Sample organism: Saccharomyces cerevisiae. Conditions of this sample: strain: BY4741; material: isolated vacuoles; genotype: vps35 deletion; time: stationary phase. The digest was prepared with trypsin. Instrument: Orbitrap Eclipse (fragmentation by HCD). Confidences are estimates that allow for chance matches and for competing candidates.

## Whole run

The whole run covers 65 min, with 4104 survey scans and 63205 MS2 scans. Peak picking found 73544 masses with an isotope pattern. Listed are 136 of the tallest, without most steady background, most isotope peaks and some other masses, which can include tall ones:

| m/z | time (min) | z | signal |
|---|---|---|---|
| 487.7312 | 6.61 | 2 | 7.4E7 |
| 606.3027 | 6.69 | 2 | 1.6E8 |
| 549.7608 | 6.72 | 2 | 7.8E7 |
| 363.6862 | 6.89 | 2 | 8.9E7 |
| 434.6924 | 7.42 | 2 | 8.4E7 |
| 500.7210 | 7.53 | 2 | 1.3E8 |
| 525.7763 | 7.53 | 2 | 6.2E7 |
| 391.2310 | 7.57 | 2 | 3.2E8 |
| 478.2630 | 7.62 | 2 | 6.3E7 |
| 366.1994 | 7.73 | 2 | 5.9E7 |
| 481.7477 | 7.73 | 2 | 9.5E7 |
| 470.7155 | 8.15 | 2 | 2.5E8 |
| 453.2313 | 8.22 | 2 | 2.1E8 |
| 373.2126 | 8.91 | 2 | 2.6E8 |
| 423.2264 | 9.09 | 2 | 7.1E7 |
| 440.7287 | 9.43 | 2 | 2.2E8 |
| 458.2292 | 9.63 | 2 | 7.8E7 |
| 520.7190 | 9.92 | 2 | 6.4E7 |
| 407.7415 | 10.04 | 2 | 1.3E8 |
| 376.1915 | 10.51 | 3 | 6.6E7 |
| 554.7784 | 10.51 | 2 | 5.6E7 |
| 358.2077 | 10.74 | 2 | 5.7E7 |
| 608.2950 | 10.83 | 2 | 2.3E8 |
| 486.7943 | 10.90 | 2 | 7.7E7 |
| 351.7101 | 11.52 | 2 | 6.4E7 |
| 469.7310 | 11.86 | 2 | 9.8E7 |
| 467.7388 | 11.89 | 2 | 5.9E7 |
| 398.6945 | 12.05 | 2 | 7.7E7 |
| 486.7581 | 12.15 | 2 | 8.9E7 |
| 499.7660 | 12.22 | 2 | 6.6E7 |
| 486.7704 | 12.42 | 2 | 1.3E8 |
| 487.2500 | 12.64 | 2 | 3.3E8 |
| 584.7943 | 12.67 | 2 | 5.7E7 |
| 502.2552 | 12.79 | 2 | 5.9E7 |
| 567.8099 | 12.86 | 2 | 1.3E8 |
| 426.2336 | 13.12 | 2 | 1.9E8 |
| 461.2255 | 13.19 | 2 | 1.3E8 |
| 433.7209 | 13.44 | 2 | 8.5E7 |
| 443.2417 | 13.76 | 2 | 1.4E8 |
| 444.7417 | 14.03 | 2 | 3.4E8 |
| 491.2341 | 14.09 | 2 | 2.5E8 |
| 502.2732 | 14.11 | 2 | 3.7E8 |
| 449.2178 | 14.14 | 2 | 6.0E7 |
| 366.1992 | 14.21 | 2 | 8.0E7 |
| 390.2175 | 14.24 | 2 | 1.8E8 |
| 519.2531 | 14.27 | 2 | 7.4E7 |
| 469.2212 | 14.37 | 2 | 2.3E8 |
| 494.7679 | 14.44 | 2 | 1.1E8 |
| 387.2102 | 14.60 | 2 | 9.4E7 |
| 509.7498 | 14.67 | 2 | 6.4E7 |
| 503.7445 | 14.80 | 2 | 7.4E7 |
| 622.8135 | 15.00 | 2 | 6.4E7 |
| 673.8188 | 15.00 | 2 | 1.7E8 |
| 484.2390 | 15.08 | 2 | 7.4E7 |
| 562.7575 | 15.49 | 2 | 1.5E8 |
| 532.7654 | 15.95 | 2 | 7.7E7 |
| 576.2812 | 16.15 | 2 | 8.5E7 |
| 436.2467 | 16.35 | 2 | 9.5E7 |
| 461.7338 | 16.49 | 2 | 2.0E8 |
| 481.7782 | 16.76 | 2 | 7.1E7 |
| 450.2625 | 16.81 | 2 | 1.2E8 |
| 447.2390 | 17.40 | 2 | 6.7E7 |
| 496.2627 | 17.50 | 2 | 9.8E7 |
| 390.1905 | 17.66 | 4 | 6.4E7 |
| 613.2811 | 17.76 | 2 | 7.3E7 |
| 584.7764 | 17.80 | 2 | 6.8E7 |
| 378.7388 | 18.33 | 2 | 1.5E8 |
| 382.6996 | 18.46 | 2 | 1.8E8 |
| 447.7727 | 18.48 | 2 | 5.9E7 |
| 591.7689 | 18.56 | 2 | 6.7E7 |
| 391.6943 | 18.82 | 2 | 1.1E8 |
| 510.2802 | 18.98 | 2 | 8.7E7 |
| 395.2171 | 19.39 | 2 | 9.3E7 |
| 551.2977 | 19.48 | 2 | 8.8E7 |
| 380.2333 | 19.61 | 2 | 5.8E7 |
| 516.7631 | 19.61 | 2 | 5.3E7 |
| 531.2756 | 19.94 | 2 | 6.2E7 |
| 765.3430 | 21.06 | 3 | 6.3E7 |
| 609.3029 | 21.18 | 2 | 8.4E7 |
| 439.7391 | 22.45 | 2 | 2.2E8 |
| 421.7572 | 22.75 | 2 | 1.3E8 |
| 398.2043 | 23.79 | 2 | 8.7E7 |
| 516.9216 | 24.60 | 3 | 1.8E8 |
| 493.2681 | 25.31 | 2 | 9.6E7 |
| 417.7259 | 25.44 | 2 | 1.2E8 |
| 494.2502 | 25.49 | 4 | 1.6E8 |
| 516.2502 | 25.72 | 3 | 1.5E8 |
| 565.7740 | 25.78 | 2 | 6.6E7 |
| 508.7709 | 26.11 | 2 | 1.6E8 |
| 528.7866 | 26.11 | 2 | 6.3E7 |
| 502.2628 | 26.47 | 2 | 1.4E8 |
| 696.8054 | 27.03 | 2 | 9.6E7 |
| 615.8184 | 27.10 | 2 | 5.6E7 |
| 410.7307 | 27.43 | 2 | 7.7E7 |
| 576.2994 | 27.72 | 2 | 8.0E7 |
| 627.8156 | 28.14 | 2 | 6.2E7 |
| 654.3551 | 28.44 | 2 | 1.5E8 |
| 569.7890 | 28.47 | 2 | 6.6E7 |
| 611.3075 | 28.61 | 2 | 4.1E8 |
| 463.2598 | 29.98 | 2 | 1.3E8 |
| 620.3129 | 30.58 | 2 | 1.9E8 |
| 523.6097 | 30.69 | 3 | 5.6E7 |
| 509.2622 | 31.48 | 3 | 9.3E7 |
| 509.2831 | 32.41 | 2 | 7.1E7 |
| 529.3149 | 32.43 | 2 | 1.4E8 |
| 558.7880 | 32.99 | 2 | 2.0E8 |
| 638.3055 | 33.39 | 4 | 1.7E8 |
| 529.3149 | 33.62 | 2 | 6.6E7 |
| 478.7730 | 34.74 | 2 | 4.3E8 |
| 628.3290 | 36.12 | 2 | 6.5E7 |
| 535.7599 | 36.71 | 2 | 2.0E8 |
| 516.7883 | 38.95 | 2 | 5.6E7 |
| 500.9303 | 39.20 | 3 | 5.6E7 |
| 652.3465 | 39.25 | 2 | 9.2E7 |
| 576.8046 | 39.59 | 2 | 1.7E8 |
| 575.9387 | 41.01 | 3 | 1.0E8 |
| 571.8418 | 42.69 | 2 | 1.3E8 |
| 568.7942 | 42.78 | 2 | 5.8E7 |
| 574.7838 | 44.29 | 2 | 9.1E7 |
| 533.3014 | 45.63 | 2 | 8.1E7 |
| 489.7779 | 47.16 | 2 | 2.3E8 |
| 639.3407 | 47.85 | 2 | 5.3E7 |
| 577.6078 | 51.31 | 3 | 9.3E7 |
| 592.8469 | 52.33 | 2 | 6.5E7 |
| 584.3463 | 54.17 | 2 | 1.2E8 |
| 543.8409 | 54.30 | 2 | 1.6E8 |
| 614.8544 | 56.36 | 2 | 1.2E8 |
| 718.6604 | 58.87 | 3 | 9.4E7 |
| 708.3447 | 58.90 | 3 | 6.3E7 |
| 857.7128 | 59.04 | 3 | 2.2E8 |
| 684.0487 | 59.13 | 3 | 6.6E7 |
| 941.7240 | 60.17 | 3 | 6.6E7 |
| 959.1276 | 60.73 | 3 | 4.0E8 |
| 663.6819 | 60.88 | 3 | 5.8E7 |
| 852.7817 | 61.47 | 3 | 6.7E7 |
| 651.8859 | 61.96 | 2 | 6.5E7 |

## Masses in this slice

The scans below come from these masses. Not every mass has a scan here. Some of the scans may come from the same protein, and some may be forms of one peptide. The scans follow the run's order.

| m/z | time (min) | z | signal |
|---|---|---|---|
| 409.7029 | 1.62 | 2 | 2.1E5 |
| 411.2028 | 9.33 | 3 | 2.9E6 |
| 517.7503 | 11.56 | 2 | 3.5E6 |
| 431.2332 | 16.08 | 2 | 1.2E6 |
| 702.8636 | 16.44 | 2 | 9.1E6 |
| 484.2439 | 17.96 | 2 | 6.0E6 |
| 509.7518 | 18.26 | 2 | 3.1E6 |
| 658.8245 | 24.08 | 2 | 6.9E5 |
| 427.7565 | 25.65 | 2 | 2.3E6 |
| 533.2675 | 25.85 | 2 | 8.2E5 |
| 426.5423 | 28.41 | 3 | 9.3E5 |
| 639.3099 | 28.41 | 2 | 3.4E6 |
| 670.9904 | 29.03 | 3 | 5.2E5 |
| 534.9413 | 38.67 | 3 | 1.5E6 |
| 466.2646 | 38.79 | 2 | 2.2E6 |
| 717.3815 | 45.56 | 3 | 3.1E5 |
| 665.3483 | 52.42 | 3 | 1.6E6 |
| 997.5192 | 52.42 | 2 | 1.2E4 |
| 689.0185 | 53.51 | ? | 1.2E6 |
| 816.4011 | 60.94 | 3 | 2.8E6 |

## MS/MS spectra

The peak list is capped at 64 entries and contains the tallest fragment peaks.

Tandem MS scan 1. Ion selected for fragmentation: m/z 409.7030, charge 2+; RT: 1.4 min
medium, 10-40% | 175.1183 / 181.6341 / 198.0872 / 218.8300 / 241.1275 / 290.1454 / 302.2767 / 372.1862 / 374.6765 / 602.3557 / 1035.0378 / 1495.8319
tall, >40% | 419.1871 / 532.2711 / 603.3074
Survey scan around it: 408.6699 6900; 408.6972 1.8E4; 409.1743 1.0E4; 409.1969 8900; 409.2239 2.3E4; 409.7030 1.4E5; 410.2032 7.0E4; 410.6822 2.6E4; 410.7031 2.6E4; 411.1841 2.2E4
Rank 1: GGTAIEDR
Certainty: confident
Next best: n/a
From: Phospholipid-transporting ATPase DNF2 (DNF2, Q12675) (or a close relative)
Assigned peaks: y1 (175.1183); b3-H2O (198.0872); y2 (290.1454); y7-H2O^2+ (372.1862); y3 (419.1871); y4 (532.2711); y5 (603.3074)

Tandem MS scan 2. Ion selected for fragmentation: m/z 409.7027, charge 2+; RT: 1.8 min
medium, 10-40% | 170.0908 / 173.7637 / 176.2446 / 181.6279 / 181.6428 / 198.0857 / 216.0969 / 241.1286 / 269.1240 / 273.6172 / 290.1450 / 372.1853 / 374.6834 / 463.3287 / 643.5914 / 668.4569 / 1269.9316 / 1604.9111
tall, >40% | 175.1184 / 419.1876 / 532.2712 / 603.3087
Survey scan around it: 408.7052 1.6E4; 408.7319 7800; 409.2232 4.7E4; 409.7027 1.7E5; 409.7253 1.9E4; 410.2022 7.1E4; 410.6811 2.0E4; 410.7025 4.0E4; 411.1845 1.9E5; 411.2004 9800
Same precursor as scan 1 and at about the same time. The peaks in common include that scan's y1, y2, y3, y4 and y5.
Rank 1: GGTAIEDR
Certainty: confident
Next best: n/a
From: Phospholipid-transporting ATPase DNF2 (DNF2, Q12675) (or a close relative)
Assigned peaks: y1 (175.1184); b3-H2O (198.0857); b3 (216.0969); b4-H2O (269.1240); y2 (290.1450); y7-H2O^2+ (372.1853); y3 (419.1876); y4 (532.2712); y5 (603.3087)

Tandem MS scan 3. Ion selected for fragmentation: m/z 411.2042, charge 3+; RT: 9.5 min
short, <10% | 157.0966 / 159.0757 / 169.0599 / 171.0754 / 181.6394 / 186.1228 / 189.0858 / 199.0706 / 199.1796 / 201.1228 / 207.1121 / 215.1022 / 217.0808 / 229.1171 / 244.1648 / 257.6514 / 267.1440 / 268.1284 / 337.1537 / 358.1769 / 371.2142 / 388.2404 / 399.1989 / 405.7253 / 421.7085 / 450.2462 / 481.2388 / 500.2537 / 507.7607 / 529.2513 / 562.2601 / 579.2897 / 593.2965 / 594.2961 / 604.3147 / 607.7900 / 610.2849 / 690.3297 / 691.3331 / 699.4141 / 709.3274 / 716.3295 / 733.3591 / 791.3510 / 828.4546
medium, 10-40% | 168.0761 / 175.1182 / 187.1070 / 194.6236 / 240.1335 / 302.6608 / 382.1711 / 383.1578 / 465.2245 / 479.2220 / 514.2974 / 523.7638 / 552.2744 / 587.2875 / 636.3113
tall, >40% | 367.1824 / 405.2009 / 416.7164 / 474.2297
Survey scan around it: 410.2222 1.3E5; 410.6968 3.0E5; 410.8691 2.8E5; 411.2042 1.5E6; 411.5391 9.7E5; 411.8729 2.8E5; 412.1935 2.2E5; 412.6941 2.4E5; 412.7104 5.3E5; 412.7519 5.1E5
Rank 1: QGVDVESEGRR
Certainty: confident
Next best: n/a
From: Phospholipid-transporting ATPase DNF2 (DNF2, Q12675)
Assigned peaks: GV internal (157.0966); b2-H2O (168.0761); b2-NH3 (169.0599); y1 (175.1182); VD-CO internal (187.1070); ES-CO internal (189.0858); y3^2+ (194.6236); ES-H2O internal (199.0706); VE-CO internal (201.1228); VD internal (215.1022); ES internal (217.0808); VE internal (229.1171); b3-H2O (267.1440); b3-NH3 (268.1284); y5^2+ (302.6608); y6-H2O^2+ (358.1769); y6^2+ (367.1824); y3-NH3 (371.2142); b4-H2O (382.1711); b4-NH3 (383.1578); y3 (388.2404); p-H2O^3+ (405.2009); y7^2+ (416.7164); y8-H2O^2+ (465.2245); y8^2+ (474.2297); b5-H2O (481.2388); y4-NH3 (500.2537); y9^2+ (523.7638); b10^2+ (529.2513); y10^2+ (552.2744); y5-NH3 (587.2875); y5 (604.3147); b6-H2O (610.2849); y6-NH3 (716.3295); y6 (733.3591)

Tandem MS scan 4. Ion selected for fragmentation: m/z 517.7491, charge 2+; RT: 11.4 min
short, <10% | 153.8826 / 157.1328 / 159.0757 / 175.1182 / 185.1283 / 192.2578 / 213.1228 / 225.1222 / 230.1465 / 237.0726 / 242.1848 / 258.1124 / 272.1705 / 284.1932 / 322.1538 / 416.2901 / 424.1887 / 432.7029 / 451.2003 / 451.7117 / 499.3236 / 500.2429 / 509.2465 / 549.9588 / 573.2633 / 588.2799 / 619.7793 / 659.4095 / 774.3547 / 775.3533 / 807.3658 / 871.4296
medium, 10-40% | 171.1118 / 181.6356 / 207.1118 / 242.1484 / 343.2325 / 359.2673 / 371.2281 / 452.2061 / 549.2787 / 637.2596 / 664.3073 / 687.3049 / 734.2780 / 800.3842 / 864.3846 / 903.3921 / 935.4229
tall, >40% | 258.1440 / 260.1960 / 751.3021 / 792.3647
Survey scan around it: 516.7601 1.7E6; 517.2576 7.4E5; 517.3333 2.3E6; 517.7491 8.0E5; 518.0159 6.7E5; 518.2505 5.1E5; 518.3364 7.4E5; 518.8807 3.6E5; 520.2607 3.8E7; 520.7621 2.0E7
Rank 1: VALNGEEM(+15.99)R
Certainty: confident
Next best: n/a
From: Phospholipid-transporting ATPase DNF2 (DNF2, Q12675)
Assigned peaks: b2 (171.1118); y1 (175.1182); b3 (284.1932); y2 (322.1538); y7-NH3^2+ (424.1887); y3 (451.2003); y5-CH4SO (573.2633); y5 (637.2596); y6-CH4SO (687.3049); y6-NH3 (734.2780); y6 (751.3021); y7-CH4SO (800.3842); y7 (864.3846); y8-CH4SO (871.4296); y8 (935.4229)

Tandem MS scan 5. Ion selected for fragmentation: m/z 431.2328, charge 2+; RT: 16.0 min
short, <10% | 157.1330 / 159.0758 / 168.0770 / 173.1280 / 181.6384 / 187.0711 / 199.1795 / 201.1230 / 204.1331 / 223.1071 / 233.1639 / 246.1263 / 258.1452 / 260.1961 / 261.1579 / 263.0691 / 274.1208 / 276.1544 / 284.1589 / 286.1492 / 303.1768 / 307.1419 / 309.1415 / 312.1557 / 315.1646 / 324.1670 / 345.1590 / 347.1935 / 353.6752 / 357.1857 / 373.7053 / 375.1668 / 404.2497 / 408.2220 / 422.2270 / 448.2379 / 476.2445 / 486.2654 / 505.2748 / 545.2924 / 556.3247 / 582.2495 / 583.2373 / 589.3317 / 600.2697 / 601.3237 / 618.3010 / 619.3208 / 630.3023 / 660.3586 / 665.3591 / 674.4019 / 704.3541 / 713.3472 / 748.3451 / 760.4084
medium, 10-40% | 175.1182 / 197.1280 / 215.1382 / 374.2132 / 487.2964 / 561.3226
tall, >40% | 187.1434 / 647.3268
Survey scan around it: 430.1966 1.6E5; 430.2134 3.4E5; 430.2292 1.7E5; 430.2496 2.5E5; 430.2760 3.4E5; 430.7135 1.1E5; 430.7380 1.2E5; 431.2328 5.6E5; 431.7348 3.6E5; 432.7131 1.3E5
Rank 1: TLC(+57.02)LAQR
Certainty: possible
Next best: TLC(+57.02)IAQR (possible)
The sequence fits with Ile and with Leu.
From: Phospholipid-transporting ATPase DNF2 (DNF2, Q12675) (or a close relative)
Assigned peaks for the first candidate: y1 (175.1182); a2 (187.1434); b2-H2O (197.1280); b2 (215.1382); LC(+57.02)-CO internal (246.1263); LC(+57.02) internal (274.1208); y2-NH3 (286.1492); y2 (303.1768); y5^2+ (324.1670); C(+57.02)LA internal (345.1590); y3-NH3 (357.1857); y3 (374.2132); b3 (375.1668); p-H2O^2+ (422.2270); y4 (487.2964); y5-NH3 (630.3023); y5 (647.3268); y6 (760.4084)

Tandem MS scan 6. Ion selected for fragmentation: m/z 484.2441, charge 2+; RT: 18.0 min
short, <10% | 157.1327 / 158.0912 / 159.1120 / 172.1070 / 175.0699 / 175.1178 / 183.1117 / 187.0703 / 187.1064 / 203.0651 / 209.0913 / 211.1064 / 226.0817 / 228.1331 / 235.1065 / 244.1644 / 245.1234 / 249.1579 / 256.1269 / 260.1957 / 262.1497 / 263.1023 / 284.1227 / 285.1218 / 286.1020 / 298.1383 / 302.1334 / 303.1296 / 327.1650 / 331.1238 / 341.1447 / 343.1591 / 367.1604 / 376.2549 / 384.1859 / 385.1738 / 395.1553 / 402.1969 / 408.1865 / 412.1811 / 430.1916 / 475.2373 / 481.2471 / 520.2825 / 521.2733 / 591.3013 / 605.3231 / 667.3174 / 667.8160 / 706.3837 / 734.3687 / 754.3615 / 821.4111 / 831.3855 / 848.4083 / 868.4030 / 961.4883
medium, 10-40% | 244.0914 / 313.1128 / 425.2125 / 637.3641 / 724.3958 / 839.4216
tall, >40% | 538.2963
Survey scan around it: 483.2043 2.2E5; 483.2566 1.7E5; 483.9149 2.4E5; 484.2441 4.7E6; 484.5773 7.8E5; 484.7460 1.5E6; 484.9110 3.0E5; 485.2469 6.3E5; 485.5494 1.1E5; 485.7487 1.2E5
Rank 1: GADSVIYSR
Certainty: confident
Next best: n/a
From: Phospholipid-transporting ATPase DNF2 (DNF2, Q12675)
Assigned peaks: y1-NH3 (158.0912); SV-CO internal (159.1120); DS-CO internal (175.0699); y1 (175.1178); AD internal (187.0703); SV internal (187.1064); DS internal (203.0651); b3-H2O (226.0817); b3 (244.0914); y2-NH3 (245.1234); y2 (262.1497); DSV-H2O internal (284.1227); DSV internal (302.1334); a4 (303.1296); b4-H2O (313.1128); b4 (331.1238); a5 (402.1969); y3-NH3 (408.1865); b5-H2O (412.1811); y3 (425.2125); b5 (430.1916); p-H2O^2+ (475.2373); y4-H2O (520.2825); y4-NH3 (521.2733); y4 (538.2963); y5 (637.3641); y6-H2O (706.3837); y6 (724.3958); y7-H2O (821.4111); y7 (839.4216)

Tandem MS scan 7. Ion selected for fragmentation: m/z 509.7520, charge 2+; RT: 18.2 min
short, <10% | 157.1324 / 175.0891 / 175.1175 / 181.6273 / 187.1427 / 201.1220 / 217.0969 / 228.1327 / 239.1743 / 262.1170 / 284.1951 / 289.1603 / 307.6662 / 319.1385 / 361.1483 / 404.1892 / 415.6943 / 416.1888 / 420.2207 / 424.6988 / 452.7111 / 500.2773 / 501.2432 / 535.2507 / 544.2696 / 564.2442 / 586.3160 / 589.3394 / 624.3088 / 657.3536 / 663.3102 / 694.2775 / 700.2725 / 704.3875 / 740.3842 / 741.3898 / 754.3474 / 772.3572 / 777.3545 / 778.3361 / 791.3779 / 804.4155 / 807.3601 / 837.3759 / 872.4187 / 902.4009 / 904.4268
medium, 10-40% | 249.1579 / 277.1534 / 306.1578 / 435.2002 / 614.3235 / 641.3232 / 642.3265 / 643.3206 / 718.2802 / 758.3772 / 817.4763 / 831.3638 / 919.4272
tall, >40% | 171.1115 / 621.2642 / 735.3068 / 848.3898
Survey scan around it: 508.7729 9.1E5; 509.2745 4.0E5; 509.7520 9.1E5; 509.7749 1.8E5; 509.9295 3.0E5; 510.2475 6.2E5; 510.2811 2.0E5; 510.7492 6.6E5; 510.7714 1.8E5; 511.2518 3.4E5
Relative to scan 4, this peptide measures about 15.99 Da lighter. Recurring here: scan 4's b2, b3 and y1. Moved by the same mass: that scan's y2 to 306.1578, y3 to 435.2002, y5 to 621.2642, y6 to 735.3068, y7 to 848.3898.
Rank 1: VALNGEEMR
Certainty: confident
Next best: n/a
From: Phospholipid-transporting ATPase DNF2 (DNF2, Q12675)
Assigned peaks: b2 (171.1115); y1 (175.1175); LN internal (228.1327); b3 (284.1951); y2 (306.1578); y7-H2O^2+ (415.6943); y7-NH3^2+ (416.1888); y7^2+ (424.6988); y3 (435.2002); p-NH3^2+ (501.2432); y4 (564.2442); y5 (621.2642); y6-NH3 (718.2802); y6 (735.3068); y7-NH3 (831.3638); y7 (848.3898); y8-NH3 (902.4009); y8 (919.4272)

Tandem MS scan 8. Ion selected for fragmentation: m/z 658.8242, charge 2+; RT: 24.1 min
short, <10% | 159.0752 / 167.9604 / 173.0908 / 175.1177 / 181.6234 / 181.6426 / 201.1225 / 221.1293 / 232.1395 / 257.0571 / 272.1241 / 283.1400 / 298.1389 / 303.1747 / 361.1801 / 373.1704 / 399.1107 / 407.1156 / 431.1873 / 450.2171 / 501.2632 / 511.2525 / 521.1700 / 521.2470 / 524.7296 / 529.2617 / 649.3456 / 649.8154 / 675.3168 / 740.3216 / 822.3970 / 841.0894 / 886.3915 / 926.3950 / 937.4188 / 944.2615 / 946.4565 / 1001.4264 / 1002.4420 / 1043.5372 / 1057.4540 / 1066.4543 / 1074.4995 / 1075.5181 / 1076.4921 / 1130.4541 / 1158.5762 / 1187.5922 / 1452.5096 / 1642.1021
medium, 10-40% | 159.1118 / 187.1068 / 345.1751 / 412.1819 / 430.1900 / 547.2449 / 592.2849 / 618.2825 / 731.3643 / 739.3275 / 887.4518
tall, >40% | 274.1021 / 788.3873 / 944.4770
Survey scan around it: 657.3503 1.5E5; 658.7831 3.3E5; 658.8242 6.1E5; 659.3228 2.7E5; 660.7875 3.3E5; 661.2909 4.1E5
Rank 1: SADVGVGIAGEEGR
Certainty: confident
Next best: n/a
From: Phospholipid-transporting ATPase DNF2 (DNF2, Q12675)
Assigned peaks: b2 (159.0752); y1 (175.1177); y2 (232.1395); DVG internal (272.1241); b3 (274.1021); a4 (345.1751); y3 (361.1801); b4 (373.1704); b5-H2O (412.1819); b5 (430.1900); a6 (501.2632); b6-H2O (511.2525); b6 (529.2617); y5 (547.2449); y6 (618.2825); p-H2O^2+ (649.8154); y7 (731.3643); y8 (788.3873); y9 (887.4518); y10 (944.4770); y11 (1043.5372); y12 (1158.5762)

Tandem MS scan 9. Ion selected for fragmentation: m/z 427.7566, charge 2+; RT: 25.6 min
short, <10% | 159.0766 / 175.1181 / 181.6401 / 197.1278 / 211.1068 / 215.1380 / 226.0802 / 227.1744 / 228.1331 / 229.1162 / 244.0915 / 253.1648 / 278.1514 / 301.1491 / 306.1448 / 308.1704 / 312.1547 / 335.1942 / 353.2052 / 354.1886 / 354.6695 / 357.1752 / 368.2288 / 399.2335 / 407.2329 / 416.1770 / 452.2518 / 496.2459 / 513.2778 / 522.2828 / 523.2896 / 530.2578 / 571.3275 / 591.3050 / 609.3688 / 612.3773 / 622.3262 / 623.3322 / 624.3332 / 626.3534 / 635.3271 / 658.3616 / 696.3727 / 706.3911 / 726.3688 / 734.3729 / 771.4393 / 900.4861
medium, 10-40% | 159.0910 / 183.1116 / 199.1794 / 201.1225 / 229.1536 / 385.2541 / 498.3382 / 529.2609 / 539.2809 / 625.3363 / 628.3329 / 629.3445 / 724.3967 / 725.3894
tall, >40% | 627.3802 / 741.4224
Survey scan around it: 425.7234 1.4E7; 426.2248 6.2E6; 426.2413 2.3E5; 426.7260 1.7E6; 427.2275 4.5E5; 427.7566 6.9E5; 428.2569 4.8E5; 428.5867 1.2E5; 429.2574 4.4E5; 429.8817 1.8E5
Rank 1: INEIRPL
Certainty: confident
Next best: n/a
From: Phospholipid-transporting ATPase DNF2 (DNF2, Q12675)
Assigned peaks: b2-NH3 (211.1068); NE-H2O internal (226.0802); b2 (228.1331); y2 (229.1536); NE internal (244.0915); b6-H2O^2+ (353.2052); b3 (357.1752); y3-NH3 (368.2288); y3 (385.2541); EIR internal (399.2335); b4-H2O (452.2518); y4 (498.3382); NEIR internal (513.2778); y5-H2O (609.3688); b5 (626.3534); y5 (627.3802); b6-NH3 (706.3911); y6-NH3 (724.3967); y6 (741.4224)

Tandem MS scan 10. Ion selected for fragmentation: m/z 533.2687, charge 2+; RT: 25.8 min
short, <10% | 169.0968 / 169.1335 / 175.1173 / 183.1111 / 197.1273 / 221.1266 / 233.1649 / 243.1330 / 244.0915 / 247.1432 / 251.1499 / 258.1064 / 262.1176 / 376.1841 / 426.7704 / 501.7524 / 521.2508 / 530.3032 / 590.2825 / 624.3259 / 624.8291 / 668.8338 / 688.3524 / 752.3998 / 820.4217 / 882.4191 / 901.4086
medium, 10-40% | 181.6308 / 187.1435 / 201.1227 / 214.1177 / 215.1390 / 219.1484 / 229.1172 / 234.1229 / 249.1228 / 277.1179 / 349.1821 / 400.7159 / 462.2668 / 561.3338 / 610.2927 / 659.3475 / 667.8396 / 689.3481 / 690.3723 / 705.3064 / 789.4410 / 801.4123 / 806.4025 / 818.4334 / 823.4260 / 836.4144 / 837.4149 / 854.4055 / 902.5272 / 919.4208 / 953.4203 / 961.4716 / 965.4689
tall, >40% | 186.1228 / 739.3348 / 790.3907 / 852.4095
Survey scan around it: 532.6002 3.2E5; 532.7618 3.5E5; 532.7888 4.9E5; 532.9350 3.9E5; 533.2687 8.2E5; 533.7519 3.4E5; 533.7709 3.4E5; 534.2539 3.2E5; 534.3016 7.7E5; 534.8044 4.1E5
Rank 1: NVLEFNSSR
Certainty: likely
Next best: n/a
From: Phospholipid-transporting ATPase DNF2 (DNF2, Q12675), if the peptide is right
Assigned peaks: y1 (175.1173); a2 (186.1228); b2 (214.1177); y3 (349.1821); y5 (610.2927); y6 (739.3348)

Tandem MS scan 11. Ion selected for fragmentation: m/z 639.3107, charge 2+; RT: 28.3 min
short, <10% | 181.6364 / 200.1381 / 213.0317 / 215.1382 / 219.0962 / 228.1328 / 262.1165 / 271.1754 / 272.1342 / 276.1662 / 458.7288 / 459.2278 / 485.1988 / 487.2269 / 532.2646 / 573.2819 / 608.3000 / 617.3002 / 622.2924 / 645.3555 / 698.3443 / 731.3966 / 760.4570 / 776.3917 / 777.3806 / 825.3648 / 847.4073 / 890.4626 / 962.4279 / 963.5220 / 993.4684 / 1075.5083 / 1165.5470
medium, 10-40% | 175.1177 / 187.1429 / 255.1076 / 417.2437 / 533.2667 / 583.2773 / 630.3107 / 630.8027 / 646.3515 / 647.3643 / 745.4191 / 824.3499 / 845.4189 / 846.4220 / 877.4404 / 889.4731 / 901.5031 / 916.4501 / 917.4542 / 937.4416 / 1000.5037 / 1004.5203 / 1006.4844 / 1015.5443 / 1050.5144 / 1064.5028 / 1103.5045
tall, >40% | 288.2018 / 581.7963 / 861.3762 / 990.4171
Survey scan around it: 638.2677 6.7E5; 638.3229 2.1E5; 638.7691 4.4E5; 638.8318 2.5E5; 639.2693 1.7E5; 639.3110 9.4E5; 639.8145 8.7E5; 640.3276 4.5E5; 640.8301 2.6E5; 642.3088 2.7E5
Rank 1: DRETMIDELR
Certainty: confident
Next best: n/a
From: Phospholipid-transporting ATPase DNF2 (DNF2, Q12675)
Assigned peaks: y1 (175.1177); b2-NH3 (255.1076); y2-NH3 (271.1754); b2 (272.1342); y2 (288.2018); y3 (417.2437); b4-NH3 (485.1988); y4 (532.2646); y9-NH3^2+ (573.2819); y9^2+ (581.7963); p-H2O^2+ (630.3107); p-NH3^2+ (630.8027); y5 (645.3555); y6 (776.3917); b7 (861.3762); y7 (877.4404); b8 (990.4171); y8 (1006.4844); a9 (1075.5083); b9 (1103.5045)

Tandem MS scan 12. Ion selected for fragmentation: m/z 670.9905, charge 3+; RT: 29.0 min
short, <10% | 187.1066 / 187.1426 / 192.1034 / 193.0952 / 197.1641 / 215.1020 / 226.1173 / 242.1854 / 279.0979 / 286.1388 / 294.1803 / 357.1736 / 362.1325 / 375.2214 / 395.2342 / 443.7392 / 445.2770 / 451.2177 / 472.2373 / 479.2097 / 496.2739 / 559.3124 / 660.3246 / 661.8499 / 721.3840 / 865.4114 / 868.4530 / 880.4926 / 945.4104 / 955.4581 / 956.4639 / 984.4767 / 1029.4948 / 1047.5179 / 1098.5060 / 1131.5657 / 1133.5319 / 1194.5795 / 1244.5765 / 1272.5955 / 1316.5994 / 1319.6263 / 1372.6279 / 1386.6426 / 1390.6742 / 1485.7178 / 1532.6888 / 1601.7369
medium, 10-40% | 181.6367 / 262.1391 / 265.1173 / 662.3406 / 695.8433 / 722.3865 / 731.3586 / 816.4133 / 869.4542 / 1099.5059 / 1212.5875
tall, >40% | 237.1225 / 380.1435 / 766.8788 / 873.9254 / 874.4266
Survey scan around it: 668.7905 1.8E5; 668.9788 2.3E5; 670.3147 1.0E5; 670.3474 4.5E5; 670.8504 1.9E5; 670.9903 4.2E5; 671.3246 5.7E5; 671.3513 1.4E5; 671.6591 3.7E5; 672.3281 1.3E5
Rank 1: TYDVAAASVTNREEELDK
Certainty: confident
Next best: n/a
From: Phospholipid-transporting ATPase DNF2 (DNF2, Q12675)
Assigned peaks: SV internal (187.1066); DV internal (215.1020); a2 (237.1225); y2 (262.1391); b2 (265.1173); YD internal (279.0979); DVA internal (286.1388); DVAA internal (357.1736); b3-H2O (362.1325); y3 (375.2214); b3 (380.1435); y7-NH3^2+ (451.2177); b4 (479.2097); y11^2+ (660.3246); y12^2+ (695.8433); y13^2+ (731.3586); y14^2+ (766.8788); y15^2+ (816.4133); y16-NH3^2+ (865.4114); y16^2+ (873.9254); y16^2+ iso1 (874.4266); y17^2+ (955.4581); y9 (1133.5319); y11 (1319.6263); y12 (1390.6742)
Likely also present: KIDDFPQTTFK, charge 2, m/z 670.35; its peaks: b2 (242.1854); y2 (294.1803); b4 (472.2373); y4 (496.2739); y6 (721.3840); y7 (868.4530); y9 (1098.5060)

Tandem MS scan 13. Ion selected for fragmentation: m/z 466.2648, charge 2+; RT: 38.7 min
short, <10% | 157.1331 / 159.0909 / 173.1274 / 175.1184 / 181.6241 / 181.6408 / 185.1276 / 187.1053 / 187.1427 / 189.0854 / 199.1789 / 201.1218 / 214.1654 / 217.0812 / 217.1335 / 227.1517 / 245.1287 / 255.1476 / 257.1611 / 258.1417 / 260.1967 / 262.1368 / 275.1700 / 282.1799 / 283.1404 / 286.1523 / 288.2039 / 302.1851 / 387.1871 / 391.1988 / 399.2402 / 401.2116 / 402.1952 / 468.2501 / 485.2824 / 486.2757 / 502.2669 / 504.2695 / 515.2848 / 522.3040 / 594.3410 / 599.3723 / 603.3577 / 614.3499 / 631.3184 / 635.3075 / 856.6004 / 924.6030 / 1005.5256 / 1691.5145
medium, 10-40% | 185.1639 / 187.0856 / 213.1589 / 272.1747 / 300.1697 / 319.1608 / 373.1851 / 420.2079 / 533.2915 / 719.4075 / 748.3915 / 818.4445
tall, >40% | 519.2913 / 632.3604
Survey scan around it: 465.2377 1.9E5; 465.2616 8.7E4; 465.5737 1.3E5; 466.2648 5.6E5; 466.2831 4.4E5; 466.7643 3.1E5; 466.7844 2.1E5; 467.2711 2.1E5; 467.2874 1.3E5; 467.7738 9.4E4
Rank 1: LWVLTGDK
Certainty: confident
Next best: n/a
From: Phospholipid-transporting ATPase DNF2 (DNF2, Q12675) (or a close relative)
Assigned peaks: Imm-W (159.0909); VL-CO internal (185.1639); VL internal (213.1589); y5-H2O^2+ (258.1417); y2 (262.1368); a2 (272.1747); WV internal (286.1523); b2 (300.1697); y3 (319.1608); LTGD internal (387.1871); b3 (399.2402); y7-NH3^2+ (401.2116); y4-H2O (402.1952); y4 (420.2079); y5-H2O (515.2848); y5 (533.2915); y6-H2O (614.3499); y6 (632.3604); y7 (818.4445)

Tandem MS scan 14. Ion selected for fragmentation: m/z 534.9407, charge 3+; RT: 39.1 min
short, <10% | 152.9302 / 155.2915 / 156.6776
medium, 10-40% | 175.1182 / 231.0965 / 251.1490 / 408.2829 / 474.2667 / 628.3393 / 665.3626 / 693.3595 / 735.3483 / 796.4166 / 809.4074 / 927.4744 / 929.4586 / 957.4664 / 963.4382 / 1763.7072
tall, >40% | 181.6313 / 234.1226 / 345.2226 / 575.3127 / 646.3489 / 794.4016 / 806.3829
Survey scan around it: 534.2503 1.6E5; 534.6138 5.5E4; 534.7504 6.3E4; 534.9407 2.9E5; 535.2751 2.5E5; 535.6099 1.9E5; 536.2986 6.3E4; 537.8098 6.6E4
Rank 1: TALHLEEYATEGLR
Certainty: confident
Next best: n/a
From: Phospholipid-transporting ATPase DNF2 (DNF2, Q12675)
Assigned peaks: y1 (175.1182); TE internal (231.0965); LH internal (251.1490); y3 (345.2226); y4 (474.2667); y5 (575.3127); y6-H2O (628.3393); y6 (646.3489); b6 (665.3626); b7 (794.4016); y7 (809.4074); b8 (957.4664)

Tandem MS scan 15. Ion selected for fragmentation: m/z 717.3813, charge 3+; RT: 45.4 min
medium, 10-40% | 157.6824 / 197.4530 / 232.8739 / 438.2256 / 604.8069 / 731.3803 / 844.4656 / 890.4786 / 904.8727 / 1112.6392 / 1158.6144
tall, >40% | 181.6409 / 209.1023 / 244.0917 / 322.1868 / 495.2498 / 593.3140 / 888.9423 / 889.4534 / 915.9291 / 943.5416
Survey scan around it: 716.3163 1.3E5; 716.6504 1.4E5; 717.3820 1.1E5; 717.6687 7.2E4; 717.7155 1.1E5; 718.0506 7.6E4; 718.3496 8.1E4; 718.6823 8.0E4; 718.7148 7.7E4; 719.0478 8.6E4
Rank 1: REHGLPQGNFAVIIDGDALK
Certainty: probable
Next best: n/a
From: Phospholipid-transporting ATPase DNF2 (DNF2, Q12675)
Assigned peaks: GDA internal (244.0917); b8^2+ (438.2256); b9^2+ (495.2498); b5 (593.3140); y7 (731.3803); y8 (844.4656); y9 (943.5416)

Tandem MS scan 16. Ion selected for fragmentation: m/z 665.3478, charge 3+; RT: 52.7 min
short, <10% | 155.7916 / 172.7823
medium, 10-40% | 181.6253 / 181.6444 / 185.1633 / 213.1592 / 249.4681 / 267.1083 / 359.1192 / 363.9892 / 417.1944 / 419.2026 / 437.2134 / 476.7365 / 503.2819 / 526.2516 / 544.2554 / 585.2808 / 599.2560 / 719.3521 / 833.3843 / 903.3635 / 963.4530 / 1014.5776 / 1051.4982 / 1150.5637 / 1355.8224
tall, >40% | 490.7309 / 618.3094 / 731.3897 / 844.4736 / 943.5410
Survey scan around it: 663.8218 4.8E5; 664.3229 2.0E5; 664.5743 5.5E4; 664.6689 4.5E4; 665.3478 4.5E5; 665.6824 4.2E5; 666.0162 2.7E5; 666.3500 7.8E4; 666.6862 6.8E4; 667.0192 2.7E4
Compared with scan 15, this peptide measures about 156.10 Da lighter. Shared peaks include that scan's y7, y8 and y9. Moved by the same mass, divided by the ion's charge: scan 15's b5 to 437.2134 (b4 here), b9^2+ to 417.1944 (b8^2+ here).
Rank 1: EHGLPQGNFAVIIDGDALK
Certainty: confident
Next best: n/a
From: Phospholipid-transporting ATPase DNF2 (DNF2, Q12675)
Assigned peaks: VI-CO internal (185.1633); VI internal (213.1592); b2 (267.1083); DGDA internal (359.1192); b8^2+ (417.1944); b4-H2O (419.2026); b4 (437.2134); b9^2+ (490.7309); y5 (503.2819); b10^2+ (526.2516); y6 (618.3094); b7 (719.3521); y7 (731.3897); b8 (833.3843); y8 (844.4736); y9 (943.5410); y10 (1014.5776); b10 (1051.4982); b11 (1150.5637)

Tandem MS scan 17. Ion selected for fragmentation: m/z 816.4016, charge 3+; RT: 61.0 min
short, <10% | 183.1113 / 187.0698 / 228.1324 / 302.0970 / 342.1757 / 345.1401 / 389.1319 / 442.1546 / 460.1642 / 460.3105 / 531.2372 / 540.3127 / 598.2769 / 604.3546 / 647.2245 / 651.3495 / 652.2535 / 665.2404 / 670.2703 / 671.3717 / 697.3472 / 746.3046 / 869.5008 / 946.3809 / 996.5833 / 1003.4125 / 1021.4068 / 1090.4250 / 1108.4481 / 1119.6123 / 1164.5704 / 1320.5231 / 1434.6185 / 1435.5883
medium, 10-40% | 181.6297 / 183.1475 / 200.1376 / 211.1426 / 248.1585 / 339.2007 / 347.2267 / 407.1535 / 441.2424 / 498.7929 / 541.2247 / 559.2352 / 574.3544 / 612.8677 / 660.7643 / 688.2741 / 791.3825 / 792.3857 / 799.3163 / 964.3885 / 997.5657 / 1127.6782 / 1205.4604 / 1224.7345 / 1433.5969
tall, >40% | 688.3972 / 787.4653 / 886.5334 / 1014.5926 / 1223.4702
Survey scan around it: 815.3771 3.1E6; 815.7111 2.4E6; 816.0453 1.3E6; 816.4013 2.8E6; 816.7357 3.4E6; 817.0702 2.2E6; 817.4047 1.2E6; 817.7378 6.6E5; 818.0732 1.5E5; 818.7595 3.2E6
Rank 1: ASGEDVEEFGSDPIQVVNNLVTK
Certainty: confident
Next best: n/a
From: Phospholipid-transporting ATPase DNF2 (DNF2, Q12675)
Assigned peaks: PI-CO internal (183.1475); GE internal (187.0698); QV-CO internal (200.1376); PI internal (211.1426); QV internal (228.1324); y2 (248.1585); GED internal (302.0970); PIQ internal (339.2007); NNL internal (342.1757); b4 (345.1401); y3 (347.2267); SGED internal (389.1319); FGSD internal (407.1535); QVVN internal (441.2424); b5-H2O (442.1546); b5 (460.1642); y4 (460.3105); y9-H2O^2+ (498.7929); a6 (531.2372); b6-H2O (541.2247); b6 (559.2352); y5 (574.3544); y11-NH3^2+ (604.3546); y11^2+ (612.8677); b7-H2O (670.2703); y6-NH3 (671.3717); b7 (688.2741); y6 (688.3972); y7 (787.4653); b8-H2O (799.3163); y8-NH3 (869.5008); y8 (886.5334); b9-H2O (946.3809); b9 (964.3885); y9-H2O (996.5833); y9-NH3 (997.5657); b10-H2O (1003.4125); y9 (1014.5926); b10 (1021.4068); b11-H2O (1090.4250); b11 (1108.4481); y10 (1127.6782); b12-H2O (1205.4604); b12 (1223.4702); y11 (1224.7345); b13 (1320.5231); b14 (1433.5969)

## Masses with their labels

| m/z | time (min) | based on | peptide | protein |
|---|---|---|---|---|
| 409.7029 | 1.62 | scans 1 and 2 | GGTAIEDR | DNF2 (or a close relative) |
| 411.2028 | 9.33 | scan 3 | QGVDVESEGRR | DNF2 |
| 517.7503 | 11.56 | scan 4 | VALNGEEM(+15.99)R | DNF2 |
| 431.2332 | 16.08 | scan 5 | TLC(+57.02)LAQR (I or L uncertain) | DNF2 (or a close relative) |
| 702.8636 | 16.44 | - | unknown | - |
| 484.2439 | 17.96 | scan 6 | GADSVIYSR | DNF2 |
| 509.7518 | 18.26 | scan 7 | VALNGEEMR | DNF2 |
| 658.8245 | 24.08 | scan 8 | SADVGVGIAGEEGR | DNF2 |
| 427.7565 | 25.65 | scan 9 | INEIRPL | DNF2 |
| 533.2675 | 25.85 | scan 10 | NVLEFNSSR (uncertain) | DNF2, if the peptide is right |
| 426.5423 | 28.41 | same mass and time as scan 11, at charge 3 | DRETMIDELR | DNF2 |
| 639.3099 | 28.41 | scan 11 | DRETMIDELR | DNF2 |
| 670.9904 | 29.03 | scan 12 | TYDVAAASVTNREEELDK | DNF2 |
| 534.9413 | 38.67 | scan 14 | TALHLEEYATEGLR | DNF2 |
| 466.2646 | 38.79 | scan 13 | LWVLTGDK | DNF2 (or a close relative) |
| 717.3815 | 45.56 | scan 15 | REHGLPQGNFAVIIDGDALK | DNF2 |
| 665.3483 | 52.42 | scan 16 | EHGLPQGNFAVIIDGDALK | DNF2 |
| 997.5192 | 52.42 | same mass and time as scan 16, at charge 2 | EHGLPQGNFAVIIDGDALK | DNF2 |
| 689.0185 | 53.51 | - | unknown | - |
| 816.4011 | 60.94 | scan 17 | ASGEDVEEFGSDPIQVVNNLVTK | DNF2 |

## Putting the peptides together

- Scans 1, 2, 3, 4, 5, 6, 7, 8, 9, 11, 12, 13, 14, 15, 16 and 17: 14 peptides of Phospholipid-transporting ATPase DNF2 (DNF2, Q12675). These scans cover residues 749-759, 767-776, 917-925, 939-959, 972-989, 1002-1009, 1028-1035, 1060-1082, 1102-1130, 1183-1196 and 1480-1486 of its 1612 residues. 3 of the peptides could also come from a close relative. Scan 10 may belong here too.